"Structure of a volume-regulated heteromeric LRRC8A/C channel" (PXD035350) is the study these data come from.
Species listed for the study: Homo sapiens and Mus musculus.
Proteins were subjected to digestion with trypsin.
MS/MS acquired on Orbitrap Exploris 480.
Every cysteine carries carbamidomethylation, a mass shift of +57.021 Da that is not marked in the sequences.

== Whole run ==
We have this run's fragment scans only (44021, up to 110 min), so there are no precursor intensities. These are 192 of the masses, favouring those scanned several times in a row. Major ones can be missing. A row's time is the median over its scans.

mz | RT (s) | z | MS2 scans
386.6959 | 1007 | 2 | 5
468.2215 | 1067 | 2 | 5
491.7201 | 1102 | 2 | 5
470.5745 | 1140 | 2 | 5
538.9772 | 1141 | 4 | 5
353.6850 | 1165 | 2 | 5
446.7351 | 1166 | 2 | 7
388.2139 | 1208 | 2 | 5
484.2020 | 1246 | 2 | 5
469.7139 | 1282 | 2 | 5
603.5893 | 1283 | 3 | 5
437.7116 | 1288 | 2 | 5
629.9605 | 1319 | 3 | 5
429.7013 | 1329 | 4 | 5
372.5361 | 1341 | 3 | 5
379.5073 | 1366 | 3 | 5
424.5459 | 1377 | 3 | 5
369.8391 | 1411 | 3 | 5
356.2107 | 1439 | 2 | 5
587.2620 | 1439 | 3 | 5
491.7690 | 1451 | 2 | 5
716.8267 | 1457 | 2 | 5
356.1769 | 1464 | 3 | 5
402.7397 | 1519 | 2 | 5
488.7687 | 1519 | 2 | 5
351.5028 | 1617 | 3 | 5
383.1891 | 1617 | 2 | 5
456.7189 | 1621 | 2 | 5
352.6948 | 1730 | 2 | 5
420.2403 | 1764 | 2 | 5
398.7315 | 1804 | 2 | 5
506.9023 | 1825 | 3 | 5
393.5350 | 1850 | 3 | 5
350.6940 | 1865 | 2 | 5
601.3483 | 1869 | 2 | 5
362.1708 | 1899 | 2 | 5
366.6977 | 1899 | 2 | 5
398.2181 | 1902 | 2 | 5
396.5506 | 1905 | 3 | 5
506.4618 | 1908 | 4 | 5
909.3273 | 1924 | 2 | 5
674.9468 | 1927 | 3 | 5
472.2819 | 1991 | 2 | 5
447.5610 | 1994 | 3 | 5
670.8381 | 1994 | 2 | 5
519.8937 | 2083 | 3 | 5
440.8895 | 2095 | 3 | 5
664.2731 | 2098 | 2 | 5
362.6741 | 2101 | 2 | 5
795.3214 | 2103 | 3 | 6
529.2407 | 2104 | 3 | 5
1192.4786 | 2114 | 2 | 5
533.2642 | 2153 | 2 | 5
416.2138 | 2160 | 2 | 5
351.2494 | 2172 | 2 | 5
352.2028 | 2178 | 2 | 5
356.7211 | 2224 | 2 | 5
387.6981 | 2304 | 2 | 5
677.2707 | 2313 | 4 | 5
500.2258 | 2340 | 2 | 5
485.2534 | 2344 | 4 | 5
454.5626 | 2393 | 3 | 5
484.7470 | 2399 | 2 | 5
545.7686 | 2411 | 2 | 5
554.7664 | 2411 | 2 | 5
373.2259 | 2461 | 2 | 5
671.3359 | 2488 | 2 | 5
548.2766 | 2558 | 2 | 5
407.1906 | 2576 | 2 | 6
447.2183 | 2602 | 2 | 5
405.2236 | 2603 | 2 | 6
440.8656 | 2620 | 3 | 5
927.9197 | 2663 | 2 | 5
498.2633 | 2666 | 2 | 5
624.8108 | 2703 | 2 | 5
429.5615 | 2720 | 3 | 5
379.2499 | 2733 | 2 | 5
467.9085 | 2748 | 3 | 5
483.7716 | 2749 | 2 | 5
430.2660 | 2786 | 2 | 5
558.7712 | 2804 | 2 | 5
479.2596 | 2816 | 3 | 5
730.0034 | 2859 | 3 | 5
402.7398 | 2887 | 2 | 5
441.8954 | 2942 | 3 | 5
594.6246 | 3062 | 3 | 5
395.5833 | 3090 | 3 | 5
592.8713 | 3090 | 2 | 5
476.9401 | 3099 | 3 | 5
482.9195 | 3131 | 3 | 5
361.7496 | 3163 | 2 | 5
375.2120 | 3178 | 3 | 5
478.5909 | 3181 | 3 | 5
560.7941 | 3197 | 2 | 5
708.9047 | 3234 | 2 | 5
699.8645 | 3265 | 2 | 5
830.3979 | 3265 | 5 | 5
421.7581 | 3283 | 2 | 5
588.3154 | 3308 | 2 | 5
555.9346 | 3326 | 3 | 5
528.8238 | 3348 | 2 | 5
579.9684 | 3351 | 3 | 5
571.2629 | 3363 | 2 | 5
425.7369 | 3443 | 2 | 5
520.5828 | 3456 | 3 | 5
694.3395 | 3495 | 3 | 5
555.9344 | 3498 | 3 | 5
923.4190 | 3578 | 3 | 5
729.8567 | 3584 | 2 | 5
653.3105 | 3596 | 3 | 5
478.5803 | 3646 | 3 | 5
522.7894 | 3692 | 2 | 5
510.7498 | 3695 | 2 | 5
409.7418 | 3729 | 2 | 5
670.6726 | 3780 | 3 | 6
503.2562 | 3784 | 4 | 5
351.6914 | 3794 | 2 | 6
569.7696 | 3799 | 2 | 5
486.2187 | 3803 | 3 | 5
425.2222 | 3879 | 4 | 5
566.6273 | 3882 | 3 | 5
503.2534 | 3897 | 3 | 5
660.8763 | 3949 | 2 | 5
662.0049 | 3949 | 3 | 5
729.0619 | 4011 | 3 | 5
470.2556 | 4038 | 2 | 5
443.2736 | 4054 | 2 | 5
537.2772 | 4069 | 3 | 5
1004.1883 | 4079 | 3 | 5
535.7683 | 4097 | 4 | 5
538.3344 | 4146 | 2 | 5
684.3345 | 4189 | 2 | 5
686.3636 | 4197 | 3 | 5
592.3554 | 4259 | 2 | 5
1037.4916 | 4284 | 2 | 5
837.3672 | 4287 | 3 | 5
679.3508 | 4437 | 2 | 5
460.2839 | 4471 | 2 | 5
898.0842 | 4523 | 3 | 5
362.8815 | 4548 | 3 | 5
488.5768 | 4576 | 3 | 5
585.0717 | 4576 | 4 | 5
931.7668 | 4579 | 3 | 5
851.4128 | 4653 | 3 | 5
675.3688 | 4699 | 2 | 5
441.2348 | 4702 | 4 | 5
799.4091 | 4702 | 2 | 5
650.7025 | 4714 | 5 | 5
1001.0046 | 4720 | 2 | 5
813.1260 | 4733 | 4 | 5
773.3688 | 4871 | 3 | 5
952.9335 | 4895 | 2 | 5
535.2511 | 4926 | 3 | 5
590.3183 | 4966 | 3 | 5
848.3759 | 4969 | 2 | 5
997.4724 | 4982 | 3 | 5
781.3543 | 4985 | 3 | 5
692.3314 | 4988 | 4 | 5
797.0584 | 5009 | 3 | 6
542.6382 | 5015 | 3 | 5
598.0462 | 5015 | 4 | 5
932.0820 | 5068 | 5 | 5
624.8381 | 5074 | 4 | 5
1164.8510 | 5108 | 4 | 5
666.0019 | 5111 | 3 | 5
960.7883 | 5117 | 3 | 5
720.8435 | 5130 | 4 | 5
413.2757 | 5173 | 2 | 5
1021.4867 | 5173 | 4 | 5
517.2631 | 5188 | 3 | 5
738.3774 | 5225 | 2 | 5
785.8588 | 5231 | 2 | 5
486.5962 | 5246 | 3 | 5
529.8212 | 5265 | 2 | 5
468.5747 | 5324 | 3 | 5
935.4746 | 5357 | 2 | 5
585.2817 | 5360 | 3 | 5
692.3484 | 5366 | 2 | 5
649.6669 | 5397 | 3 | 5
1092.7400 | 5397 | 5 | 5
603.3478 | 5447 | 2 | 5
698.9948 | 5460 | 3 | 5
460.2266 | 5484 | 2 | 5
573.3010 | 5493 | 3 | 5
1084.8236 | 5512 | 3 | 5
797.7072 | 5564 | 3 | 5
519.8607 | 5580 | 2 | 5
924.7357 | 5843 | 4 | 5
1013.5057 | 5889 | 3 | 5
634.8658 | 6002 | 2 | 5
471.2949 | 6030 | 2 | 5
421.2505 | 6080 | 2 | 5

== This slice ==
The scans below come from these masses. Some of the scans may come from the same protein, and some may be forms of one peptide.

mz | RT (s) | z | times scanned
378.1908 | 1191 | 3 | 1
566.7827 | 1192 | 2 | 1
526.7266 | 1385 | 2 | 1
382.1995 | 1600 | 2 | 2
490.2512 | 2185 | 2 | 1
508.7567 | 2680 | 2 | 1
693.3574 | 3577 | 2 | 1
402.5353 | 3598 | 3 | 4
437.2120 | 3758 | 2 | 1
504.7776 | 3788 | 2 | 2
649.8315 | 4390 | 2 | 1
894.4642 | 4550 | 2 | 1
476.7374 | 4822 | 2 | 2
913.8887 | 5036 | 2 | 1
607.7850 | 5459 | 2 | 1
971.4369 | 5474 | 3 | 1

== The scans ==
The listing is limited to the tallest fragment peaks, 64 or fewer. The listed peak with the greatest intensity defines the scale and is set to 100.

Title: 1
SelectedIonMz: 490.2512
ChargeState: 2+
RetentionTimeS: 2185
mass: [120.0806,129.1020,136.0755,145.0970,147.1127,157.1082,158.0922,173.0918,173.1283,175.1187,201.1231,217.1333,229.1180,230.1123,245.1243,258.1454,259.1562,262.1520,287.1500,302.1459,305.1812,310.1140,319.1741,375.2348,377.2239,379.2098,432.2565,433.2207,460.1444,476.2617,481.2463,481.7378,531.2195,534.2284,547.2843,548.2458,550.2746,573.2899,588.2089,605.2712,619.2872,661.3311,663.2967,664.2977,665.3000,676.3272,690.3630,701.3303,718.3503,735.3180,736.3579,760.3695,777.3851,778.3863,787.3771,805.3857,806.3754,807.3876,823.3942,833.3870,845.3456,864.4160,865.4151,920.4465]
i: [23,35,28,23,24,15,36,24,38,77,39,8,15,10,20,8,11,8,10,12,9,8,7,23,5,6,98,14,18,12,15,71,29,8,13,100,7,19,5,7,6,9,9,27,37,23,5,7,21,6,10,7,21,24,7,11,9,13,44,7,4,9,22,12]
Top hit: RFEDLGSR
ID confidence: high, 99%
Lower-ranked matches: none
Source protein: YLP motif-containing protein 1 (YLPM1, P49750)
Ion assignments:
120.0806  imm(F)
157.1082  y1-H2O
158.0922  y1-NH3
175.1187  y1
201.1231  DL-CO internal
229.1180  DL internal
245.1243  y2-NH3
258.1454  LGS internal
262.1520  y2
287.1500  b2-NH3
302.1459  y3-NH3
319.1741  y3
432.2565  y4
433.2207  b3
481.2463  p-H2O^2+
481.7378  p-NH3^2+
531.2195  b4-NH3
547.2843  y5
548.2458  b4
661.3311  b5
676.3272  y6
701.3303  b6-NH3
718.3503  b6
777.3851  a7
787.3771  b7-H2O
805.3857  b7
806.3754  y7-NH3
823.3942  y7
Likely interfering peptide: TAAYGHFGR, charge 2, m/z 490.24; its peaks: b2 173.0918, y3 379.2098, y5 573.2899, y6 736.3579, y7 807.3876

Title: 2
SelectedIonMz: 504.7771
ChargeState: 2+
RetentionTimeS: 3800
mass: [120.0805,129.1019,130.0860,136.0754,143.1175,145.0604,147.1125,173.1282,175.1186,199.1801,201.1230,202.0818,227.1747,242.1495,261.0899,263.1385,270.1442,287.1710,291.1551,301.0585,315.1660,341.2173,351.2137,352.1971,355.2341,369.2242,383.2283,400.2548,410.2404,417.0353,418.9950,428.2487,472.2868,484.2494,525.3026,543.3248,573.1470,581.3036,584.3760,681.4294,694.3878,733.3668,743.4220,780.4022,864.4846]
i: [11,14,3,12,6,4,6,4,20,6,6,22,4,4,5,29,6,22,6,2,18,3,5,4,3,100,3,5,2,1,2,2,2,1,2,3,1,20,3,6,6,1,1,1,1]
Top hit: SGGLLPDPPR
ID confidence: high, 99%
Lower-ranked matches: none
Source protein: YLP motif-containing protein 1 (YLPM1, P49750)
Ion assignments:
145.0604  b2
175.1186  y1
199.1801  LL-CO internal
202.0818  b3
227.1747  LL internal
287.1710  a4
291.1551  y5^2+
315.1660  b4
341.2173  GGLL internal
351.2137  y3-H2O
352.1971  y3-NH3
369.2242  y3
400.2548  a5
410.2404  b5-H2O
428.2487  b5
484.2494  y4
525.3026  b6
581.3036  y5
694.3878  y6
864.4846  y8

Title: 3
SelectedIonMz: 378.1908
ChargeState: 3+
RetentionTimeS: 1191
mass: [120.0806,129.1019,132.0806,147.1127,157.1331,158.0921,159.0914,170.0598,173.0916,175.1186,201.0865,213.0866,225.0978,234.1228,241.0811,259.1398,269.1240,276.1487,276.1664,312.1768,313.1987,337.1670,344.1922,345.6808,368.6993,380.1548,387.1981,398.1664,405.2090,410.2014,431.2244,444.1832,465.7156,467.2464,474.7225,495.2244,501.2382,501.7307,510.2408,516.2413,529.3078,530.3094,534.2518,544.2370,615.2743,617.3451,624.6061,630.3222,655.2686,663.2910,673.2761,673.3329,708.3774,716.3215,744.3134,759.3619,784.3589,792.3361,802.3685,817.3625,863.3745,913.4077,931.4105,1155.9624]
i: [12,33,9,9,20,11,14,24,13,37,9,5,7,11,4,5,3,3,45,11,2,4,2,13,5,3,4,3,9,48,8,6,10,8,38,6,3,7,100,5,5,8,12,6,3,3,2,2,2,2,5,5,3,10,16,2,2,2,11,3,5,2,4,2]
Top hit: LAEEREETR
ID confidence: high, 99%
Lower-ranked matches: none
Source protein: Microprocessor complex subunit DGCR8 (DGCR8, Q8WYQ5)
Ion assignments:
157.1331  a2
158.0921  y1-NH3
173.0916  AE-CO internal
175.1186  y1
201.0865  AE internal
259.1398  y2-NH3
276.1664  y2
337.1670  y5-NH3^2+
345.6808  y5^2+
387.1981  y3-H2O
405.2090  y3
410.2014  y6^2+
465.7156  y7-H2O^2+
474.7225  y7^2+
501.2382  y8-H2O^2+
501.7307  y8-NH3^2+
510.2408  y8^2+
516.2413  y4-H2O
534.2518  y4
544.2370  EERE internal
673.3329  y5-NH3
802.3685  y6-NH3
931.4105  y7-NH3

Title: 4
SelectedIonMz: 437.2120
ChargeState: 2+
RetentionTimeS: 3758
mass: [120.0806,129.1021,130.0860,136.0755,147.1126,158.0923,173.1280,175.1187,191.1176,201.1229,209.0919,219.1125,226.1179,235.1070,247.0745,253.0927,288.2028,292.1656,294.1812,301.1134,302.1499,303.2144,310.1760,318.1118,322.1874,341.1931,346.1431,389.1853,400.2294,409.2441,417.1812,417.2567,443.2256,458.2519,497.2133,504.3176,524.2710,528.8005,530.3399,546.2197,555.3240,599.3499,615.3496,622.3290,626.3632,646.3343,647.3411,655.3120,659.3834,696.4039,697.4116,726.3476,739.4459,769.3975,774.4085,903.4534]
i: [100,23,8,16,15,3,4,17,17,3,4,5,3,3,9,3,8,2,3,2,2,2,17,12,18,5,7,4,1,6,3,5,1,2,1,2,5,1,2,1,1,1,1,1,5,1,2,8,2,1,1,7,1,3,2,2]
Top hit: FAMDVYK
ID confidence: high, 99%
Lower-ranked matches: none
Source protein: Eukaryotic translation initiation factor 3 subunit E (EIF3E, P60228)
Ion assignments:
120.0806  imm(F)
129.1021  y1-H2O
130.0860  y1-NH3
136.0755  imm(Y)
147.1126  y1
191.1176  a2
219.1125  b2
247.0745  MD internal
292.1656  y2-H2O
310.1760  y2
318.1118  AMD internal
346.1431  MDV internal
409.2441  y3
417.1812  AMDV internal
524.2710  y4
655.3120  y5
726.3476  y6

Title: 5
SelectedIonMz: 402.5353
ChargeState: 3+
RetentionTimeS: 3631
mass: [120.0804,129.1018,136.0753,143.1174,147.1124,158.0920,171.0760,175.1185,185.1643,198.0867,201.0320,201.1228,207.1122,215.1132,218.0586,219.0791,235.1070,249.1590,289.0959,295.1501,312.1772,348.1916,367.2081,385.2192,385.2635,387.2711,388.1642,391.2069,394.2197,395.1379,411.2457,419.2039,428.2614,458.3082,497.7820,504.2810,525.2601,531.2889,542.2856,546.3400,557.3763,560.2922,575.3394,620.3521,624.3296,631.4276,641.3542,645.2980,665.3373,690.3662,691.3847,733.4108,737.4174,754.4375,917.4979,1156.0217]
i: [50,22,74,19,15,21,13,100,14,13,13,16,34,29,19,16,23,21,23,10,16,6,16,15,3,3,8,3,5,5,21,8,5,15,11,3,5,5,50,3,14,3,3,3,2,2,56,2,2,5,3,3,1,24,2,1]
Top hit: GCAYIVMVHR
ID confidence: high, 99%
Lower-ranked matches: none
Source protein: SR-related and CTD-associated factor 4 (SCAF4, O95104)
Ion assignments:
136.0753  imm(Y)
158.0920  y1-NH3
175.1185  y1
207.1122  AY-CO internal
218.0586  b2
235.1070  AY internal
289.0959  b3
295.1501  y2-NH3
312.1772  y2
348.1916  AYI internal
394.2197  y3-NH3
395.1379  CAY internal
411.2457  y3
525.2601  y4-NH3
542.2856  y4
624.3296  y5-NH3
641.3542  y5
737.4174  y6-NH3
754.4375  y6
917.4979  y7

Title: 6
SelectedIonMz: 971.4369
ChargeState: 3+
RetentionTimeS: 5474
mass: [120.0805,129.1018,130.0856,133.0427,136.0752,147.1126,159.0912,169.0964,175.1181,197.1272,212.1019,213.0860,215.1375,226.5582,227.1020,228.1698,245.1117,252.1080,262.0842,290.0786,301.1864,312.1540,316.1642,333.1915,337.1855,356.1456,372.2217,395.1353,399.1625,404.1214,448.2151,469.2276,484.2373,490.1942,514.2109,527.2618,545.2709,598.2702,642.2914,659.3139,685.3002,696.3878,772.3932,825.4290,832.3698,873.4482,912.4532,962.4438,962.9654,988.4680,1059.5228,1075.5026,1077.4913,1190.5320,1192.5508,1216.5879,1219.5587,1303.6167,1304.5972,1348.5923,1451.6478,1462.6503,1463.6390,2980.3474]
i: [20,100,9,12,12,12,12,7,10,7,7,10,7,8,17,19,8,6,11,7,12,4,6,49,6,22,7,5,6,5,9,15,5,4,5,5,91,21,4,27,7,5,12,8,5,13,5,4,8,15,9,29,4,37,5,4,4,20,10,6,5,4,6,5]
Top hit: VKPEELESFCEGGM[+15.9949]LDSDTLNPDWK
ID confidence: high, 99%
Lower-ranked matches: none
Source protein: SR-related and CTD-associated factor 4 (SCAF4, O95104)
Ion assignments:
120.0805  imm(F)
129.1018  y1-H2O
130.0856  y1-NH3
133.0427  imm(C(cam))
147.1126  y1
159.0912  imm(W)
197.1272  TL-H2O internal
212.1019  NP internal
213.0860  PD internal
215.1375  TL internal
227.1020  PE internal
228.1698  b2
262.0842  GGM[+15.9949] internal
290.0786  CE internal
316.1642  y2-NH3
333.1915  y2
356.1456  PEE internal
395.1353  SFC internal
399.1625  PDW internal
404.1214  CEGG internal
448.2151  y3
469.2276  PEEL internal
484.2373  KPEE internal
527.2618  y4-H2O
545.2709  y4
598.2702  PEELE internal
642.2914  y5-NH3
659.3139  y5
685.3002  PEELES internal
696.3878  b6
772.3932  y6
825.4290  b7
873.4482  y7
912.4532  b8
988.4680  y8
1059.5228  b9
1075.5026  y9
1190.5320  y10
1219.5587  b10
1303.6167  y11
1348.5923  b11
1462.6503  b13

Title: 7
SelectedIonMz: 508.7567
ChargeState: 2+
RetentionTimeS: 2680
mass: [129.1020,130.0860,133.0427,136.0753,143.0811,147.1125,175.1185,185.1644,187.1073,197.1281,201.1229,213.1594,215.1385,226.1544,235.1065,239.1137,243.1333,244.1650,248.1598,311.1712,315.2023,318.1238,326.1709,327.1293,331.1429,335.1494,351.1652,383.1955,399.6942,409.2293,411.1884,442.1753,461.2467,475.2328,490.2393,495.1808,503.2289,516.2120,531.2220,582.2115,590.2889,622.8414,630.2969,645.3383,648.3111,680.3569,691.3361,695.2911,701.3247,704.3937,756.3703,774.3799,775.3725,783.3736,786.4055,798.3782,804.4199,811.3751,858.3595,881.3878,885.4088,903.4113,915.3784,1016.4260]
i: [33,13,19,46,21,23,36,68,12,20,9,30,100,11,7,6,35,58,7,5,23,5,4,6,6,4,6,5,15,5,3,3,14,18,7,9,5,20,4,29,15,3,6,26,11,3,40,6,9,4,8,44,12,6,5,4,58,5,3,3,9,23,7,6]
Top hit: LEEGLCAPK
ID confidence: high, 99%
Lower-ranked matches: none
Source protein: Microprocessor complex subunit DGCR8 (DGCR8, Q8WYQ5)
Ion assignments:
129.1020  y1-H2O
130.0860  y1-NH3
133.0427  imm(C(cam))
147.1125  y1
215.1385  a2
226.1544  y2-H2O
243.1333  b2
244.1650  y2
315.2023  y3
331.1429  GLC internal
411.1884  b4-H2O
475.2328  y4
645.3383  y6
756.3703  y7-H2O
774.3799  y7
885.4088  y8-H2O

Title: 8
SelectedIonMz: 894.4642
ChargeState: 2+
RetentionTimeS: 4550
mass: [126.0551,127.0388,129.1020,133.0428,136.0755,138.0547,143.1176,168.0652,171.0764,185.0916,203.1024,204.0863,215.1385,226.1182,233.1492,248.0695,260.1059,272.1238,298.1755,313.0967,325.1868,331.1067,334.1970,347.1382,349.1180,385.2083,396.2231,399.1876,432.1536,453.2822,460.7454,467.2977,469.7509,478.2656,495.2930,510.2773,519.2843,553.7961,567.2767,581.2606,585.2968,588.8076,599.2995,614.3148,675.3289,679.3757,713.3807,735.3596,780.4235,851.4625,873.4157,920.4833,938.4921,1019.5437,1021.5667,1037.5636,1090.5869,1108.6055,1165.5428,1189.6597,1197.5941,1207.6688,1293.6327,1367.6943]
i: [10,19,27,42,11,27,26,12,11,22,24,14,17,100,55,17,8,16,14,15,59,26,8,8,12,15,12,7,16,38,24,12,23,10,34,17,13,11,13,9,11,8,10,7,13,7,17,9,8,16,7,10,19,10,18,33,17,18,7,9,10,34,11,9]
Top hit: GLPQVKPETASVCSTTL
ID confidence: high, 99%
Lower-ranked matches: none
Source protein: SR-related and CTD-associated factor 4 (SCAF4, O95104)
Ion assignments:
133.0428  imm(C(cam))
143.1176  a2
215.1385  y2-H2O
233.1492  y2
325.1868  PQV internal
331.1067  CST-H2O internal
334.1970  y3
347.1382  SVC internal
349.1180  CST internal
396.2231  b4
399.1876  PETA internal
453.2822  PQVK internal
467.2977  a5
478.2656  b5-NH3
495.2930  b5
581.2606  y5
679.3757  PQVKPE internal
1021.5667  b10
1090.5869  b11-H2O
1108.6055  b11
1165.5428  y11
1189.6597  b12-H2O
1207.6688  b12
1293.6327  y12
1367.6943  b13

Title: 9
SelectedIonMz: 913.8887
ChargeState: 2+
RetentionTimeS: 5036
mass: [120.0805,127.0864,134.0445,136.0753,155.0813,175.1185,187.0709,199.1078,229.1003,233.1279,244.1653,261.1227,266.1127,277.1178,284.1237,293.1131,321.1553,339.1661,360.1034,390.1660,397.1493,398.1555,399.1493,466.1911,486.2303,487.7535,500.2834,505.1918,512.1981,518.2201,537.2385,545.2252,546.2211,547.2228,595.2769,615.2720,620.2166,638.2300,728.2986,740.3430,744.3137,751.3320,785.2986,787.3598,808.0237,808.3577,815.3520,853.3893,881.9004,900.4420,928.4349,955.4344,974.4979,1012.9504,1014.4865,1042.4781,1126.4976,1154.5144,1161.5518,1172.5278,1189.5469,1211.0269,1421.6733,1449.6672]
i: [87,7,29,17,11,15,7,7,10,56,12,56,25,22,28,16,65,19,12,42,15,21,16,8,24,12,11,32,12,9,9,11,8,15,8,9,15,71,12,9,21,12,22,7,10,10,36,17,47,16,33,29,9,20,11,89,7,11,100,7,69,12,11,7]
Top hit: DRVDEEALNFPYEDD
ID confidence: high, 99%
Lower-ranked matches: none
Source protein: Microprocessor complex subunit DGCR8 (DGCR8, Q8WYQ5)
Ion assignments:
120.0805  imm(F)
134.0445  y1
136.0753  imm(Y)
360.1034  y3-H2O
390.1660  PYE internal
486.2303  b4
505.1918  PYED internal
595.2769  b10^2+
615.2720  b5
620.2166  y5-H2O
638.2300  y5
744.3137  b6
785.2986  y6
787.3598  a7
815.3520  b7
900.4420  a8
928.4349  b8
1014.4865  a9
1042.4781  b9
1161.5518  a10
1172.5278  b10-NH3
1189.5469  b10
1421.6733  a12
1449.6672  b12

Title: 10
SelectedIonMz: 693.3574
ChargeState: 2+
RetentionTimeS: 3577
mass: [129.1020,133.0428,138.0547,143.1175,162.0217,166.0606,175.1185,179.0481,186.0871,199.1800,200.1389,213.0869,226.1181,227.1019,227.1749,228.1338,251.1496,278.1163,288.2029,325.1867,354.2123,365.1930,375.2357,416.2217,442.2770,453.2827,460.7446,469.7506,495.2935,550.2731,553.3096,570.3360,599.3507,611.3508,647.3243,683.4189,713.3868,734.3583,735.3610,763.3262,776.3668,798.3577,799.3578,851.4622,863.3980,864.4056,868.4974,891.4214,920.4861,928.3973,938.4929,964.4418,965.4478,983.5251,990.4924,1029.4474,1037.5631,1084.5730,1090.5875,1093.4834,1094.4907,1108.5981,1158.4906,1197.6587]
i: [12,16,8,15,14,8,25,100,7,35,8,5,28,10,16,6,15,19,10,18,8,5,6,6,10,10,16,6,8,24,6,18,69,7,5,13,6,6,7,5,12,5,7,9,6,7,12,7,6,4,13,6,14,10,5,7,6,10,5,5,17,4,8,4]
Relative to scan 8, the neutral mass is about 402.21 Da lighter. The peaks in common include scan 8's b5 and b11. Moved by the same mass: scan 8's y5 to 179.0481 (y1 here), y11 to 763.3262 (y7 here), y12 to 891.4214 (y8 here).
Top hit: GLPQVKPETASVC
ID confidence: fairly high, 85%
Lower-ranked matches: none
Source protein: SR-related and CTD-associated factor 4 (SCAF4, O95104)
Ion assignments:
133.0428  imm(C(cam))
143.1175  a2
179.0481  y1
278.1163  y2
325.1867  PQV internal
453.2827  PQVK internal
495.2935  b5
763.3262  y7
891.4214  y8
990.4924  y9
1090.5875  b11-H2O
1108.5981  b11

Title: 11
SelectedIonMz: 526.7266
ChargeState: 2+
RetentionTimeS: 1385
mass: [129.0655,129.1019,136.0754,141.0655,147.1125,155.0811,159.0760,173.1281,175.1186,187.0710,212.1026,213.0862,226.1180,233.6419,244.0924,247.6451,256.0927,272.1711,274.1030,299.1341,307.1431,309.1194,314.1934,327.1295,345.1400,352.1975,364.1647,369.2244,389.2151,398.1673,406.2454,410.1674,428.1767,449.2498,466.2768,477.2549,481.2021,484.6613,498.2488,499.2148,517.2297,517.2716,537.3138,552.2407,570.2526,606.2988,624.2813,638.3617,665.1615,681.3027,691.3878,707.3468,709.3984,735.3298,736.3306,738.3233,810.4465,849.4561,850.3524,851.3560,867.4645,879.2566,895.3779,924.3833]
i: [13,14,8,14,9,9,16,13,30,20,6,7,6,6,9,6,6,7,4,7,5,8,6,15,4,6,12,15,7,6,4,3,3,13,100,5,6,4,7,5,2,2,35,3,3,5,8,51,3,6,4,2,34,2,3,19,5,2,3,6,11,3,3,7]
Top hit: GAGEGGPYGCK
ID confidence: fairly high, 90%
Lower-ranked matches: none
Source protein: Protein FAM83D (FAM83D, Q9H4H8)
Ion assignments:
129.0655  b2
129.1019  y1-H2O
136.0754  imm(Y)
147.1125  y1
307.1431  y2
364.1647  y3
624.2813  y5
681.3027  y6
738.3233  y7
924.3833  y9
Likely interfering peptide: ADGTATAPPPR, charge 2, m/z 527.27; its peaks: y1 175.1186, b2 187.0710, b3 244.0924, y2 272.1711, b4 345.1400, y3 369.2244, y4 466.2768, y5 537.3138, y6 638.3617, y7 709.3984, y8 810.4465, y9 867.4645

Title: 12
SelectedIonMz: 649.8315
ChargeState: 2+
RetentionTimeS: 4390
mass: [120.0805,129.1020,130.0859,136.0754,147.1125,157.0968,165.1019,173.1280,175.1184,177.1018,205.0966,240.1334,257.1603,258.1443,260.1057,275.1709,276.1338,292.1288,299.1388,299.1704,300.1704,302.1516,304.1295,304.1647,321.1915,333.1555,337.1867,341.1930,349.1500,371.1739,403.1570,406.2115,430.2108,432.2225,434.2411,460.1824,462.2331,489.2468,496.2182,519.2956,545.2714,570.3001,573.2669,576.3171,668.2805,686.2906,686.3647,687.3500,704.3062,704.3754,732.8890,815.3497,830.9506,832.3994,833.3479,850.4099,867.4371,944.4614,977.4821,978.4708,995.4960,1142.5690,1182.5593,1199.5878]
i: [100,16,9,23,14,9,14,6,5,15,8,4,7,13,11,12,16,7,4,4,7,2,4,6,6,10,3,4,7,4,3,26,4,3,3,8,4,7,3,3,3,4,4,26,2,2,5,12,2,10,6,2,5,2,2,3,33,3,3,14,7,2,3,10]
Top hit: VGFQYQGIMQK
ID confidence: high, 99%
Lower-ranked matches: none
Source protein: YLP motif-containing protein 1 (YLPM1, P49750)
Ion assignments:
120.0805  imm(F)
129.1020  a2
130.0859  y1-NH3
136.0754  imm(Y)
147.1125  y1
157.0968  b2
177.1018  GF-CO internal
205.0966  GF internal
257.1603  y2-H2O
258.1443  y2-NH3
260.1057  MQ internal
275.1709  y2
276.1338  FQ internal
292.1288  QY internal
299.1704  QGI internal
302.1516  GIM internal
304.1647  b3
333.1555  GFQ internal
349.1500  YQG internal
406.2115  y3
430.2108  QGIM internal
432.2225  b4
462.2331  YQGI internal
496.2182  GFQY internal
519.2956  y4
576.3171  y5
687.3500  y6-NH3
704.3754  y6
850.4099  y7-NH3
867.4371  y7
978.4708  y8-NH3
995.4960  y8
1142.5690  y9
1182.5593  y10-NH3
1199.5878  y10

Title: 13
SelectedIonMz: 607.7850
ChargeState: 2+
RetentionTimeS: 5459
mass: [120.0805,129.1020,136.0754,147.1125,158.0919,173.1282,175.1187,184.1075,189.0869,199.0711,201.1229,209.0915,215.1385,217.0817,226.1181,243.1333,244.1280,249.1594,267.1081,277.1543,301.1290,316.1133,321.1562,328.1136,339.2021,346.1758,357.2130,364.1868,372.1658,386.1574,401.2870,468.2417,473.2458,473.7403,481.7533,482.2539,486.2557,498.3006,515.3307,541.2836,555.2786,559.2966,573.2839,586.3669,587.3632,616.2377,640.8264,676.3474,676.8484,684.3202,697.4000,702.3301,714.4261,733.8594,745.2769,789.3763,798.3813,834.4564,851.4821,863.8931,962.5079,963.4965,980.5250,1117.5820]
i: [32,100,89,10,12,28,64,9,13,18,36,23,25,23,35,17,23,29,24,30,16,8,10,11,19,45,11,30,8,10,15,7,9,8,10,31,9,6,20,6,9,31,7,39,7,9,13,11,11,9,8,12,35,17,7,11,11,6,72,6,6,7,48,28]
Top hit: no reliable match

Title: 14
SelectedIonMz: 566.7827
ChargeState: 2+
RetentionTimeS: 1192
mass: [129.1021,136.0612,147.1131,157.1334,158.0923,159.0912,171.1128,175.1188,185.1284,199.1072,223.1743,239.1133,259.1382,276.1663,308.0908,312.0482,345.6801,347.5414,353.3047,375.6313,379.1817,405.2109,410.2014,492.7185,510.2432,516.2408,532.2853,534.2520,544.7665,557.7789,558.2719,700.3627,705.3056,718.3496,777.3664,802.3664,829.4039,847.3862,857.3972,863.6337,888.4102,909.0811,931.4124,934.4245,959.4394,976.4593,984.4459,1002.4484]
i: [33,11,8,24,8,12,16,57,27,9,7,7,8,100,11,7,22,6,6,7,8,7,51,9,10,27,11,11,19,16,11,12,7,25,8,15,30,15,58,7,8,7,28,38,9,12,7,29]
The same neutral mass as scan 3, in a different charge state and at about the same time. Shared peaks include that scan's y1, y2, y3, y4, y5^2+, y6^2+ and y8^2+.
Top hit: LAEEREETR
ID confidence: high, 99%
Lower-ranked matches: none
Source protein: Microprocessor complex subunit DGCR8 (DGCR8, Q8WYQ5)
Ion assignments:
157.1334  a2
158.0923  y1-NH3
175.1188  y1
185.1284  b2
259.1382  y2-NH3
276.1663  y2
345.6801  y5^2+
405.2109  y3
410.2014  y6^2+
510.2432  y8^2+
516.2408  y4-H2O
534.2520  y4
557.7789  p-H2O^2+
558.2719  p-NH3^2+
802.3664  y6-NH3
829.4039  a7
857.3972  b7
931.4124  y7-NH3
1002.4484  y8-NH3

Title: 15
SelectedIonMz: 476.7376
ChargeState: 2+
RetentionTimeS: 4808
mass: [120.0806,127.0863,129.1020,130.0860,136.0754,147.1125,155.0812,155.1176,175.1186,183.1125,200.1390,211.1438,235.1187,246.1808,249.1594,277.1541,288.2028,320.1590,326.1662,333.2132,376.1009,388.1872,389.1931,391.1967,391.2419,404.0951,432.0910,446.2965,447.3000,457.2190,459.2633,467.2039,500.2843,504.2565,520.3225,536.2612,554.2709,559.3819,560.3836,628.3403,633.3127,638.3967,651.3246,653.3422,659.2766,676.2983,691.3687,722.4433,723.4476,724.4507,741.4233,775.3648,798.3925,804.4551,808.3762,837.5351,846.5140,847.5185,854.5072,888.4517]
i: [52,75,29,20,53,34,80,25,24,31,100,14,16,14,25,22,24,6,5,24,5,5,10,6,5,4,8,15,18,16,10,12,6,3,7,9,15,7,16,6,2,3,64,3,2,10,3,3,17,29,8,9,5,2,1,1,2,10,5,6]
Top hit: GPFPPHGPF
ID confidence: high, 99%
Lower-ranked matches: none
Source protein: SR-related and CTD-associated factor 4 (SCAF4, O95104)
Ion assignments:
120.0806  imm(F)
127.0863  a2
155.0812  b2
320.1590  y3
326.1662  y6^2+
389.1931  PPHG internal
457.2190  y4
554.2709  y5
633.3127  b6
651.3246  y6
798.3925  y7

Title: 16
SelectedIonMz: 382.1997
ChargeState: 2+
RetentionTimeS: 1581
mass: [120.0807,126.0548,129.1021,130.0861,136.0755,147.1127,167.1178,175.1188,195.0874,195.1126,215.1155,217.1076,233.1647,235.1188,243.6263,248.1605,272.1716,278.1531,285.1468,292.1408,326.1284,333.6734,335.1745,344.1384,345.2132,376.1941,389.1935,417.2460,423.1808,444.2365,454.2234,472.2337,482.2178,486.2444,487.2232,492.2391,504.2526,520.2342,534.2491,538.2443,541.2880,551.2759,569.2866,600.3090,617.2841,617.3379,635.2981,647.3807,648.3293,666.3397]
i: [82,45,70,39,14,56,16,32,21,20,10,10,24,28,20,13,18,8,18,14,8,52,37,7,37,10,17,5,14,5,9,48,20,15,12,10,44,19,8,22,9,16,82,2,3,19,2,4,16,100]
Top hit: PPPHGMK
ID confidence: high, 99%
Lower-ranked matches: none
Source protein: SR-related and CTD-associated factor 4 (SCAF4, O95104)
Ion assignments:
129.1021  y1-H2O
130.0861  y1-NH3
147.1127  y1
167.1178  a2
195.0874  HG internal
195.1126  b2
215.1155  b4^2+
235.1188  PH internal
243.6263  b5^2+
278.1531  y2
285.1468  y5^2+
292.1408  PHG internal
326.1284  HGM internal
333.6734  y6^2+
335.1745  y3
389.1935  PPHG internal
423.1808  PHGM internal
454.2234  y4-H2O
472.2337  y4
486.2444  b5
520.2342  PPHGM internal
569.2866  y5
617.2841  b6
666.3397  y6

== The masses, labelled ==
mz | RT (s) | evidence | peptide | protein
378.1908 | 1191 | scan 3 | LAEEREETR | DGCR8
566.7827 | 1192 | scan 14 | LAEEREETR | DGCR8
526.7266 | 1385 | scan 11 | GAGEGGPYGCK | FAM83D
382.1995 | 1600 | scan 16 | PPPHGMK | SCAF4
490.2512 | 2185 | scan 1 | RFEDLGSR | YLPM1
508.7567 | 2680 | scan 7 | LEEGLCAPK | DGCR8
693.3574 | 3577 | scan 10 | GLPQVKPETASVC | SCAF4
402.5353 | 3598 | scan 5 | GCAYIVMVHR | SCAF4
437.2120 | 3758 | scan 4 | FAMDVYK | EIF3E
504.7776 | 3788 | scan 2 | SGGLLPDPPR | YLPM1
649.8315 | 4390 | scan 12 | VGFQYQGIMQK | YLPM1
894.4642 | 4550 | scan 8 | GLPQVKPETASVCSTTL | SCAF4
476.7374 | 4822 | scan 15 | GPFPPHGPF | SCAF4
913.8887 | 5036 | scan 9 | DRVDEEALNFPYEDD | DGCR8
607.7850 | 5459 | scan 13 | no label | -
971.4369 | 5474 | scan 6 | VKPEELESFCEGGM[+15.9949]LDSDTLNPDWK | SCAF4

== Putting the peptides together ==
- Scans 1, 2 and 12: 3 peptides of YLP motif-containing protein 1 (YLPM1, P49750). These scans cover residues 398-408, 741-750 and 767-774 of its 2146 residues.
- Scans 3, 7, 9 and 14: 3 peptides of Microprocessor complex subunit DGCR8 (DGCR8, Q8WYQ5). These scans cover residues 228-242, 251-259 and 742-750 of its 773 residues.
- Scans 5, 6, 8, 10, 15 and 16: 6 peptides of SR-related and CTD-associated factor 4 (SCAF4, O95104). These scans cover residues 494-510, 544-553, 607-631 and 900-915 of its 1147 residues.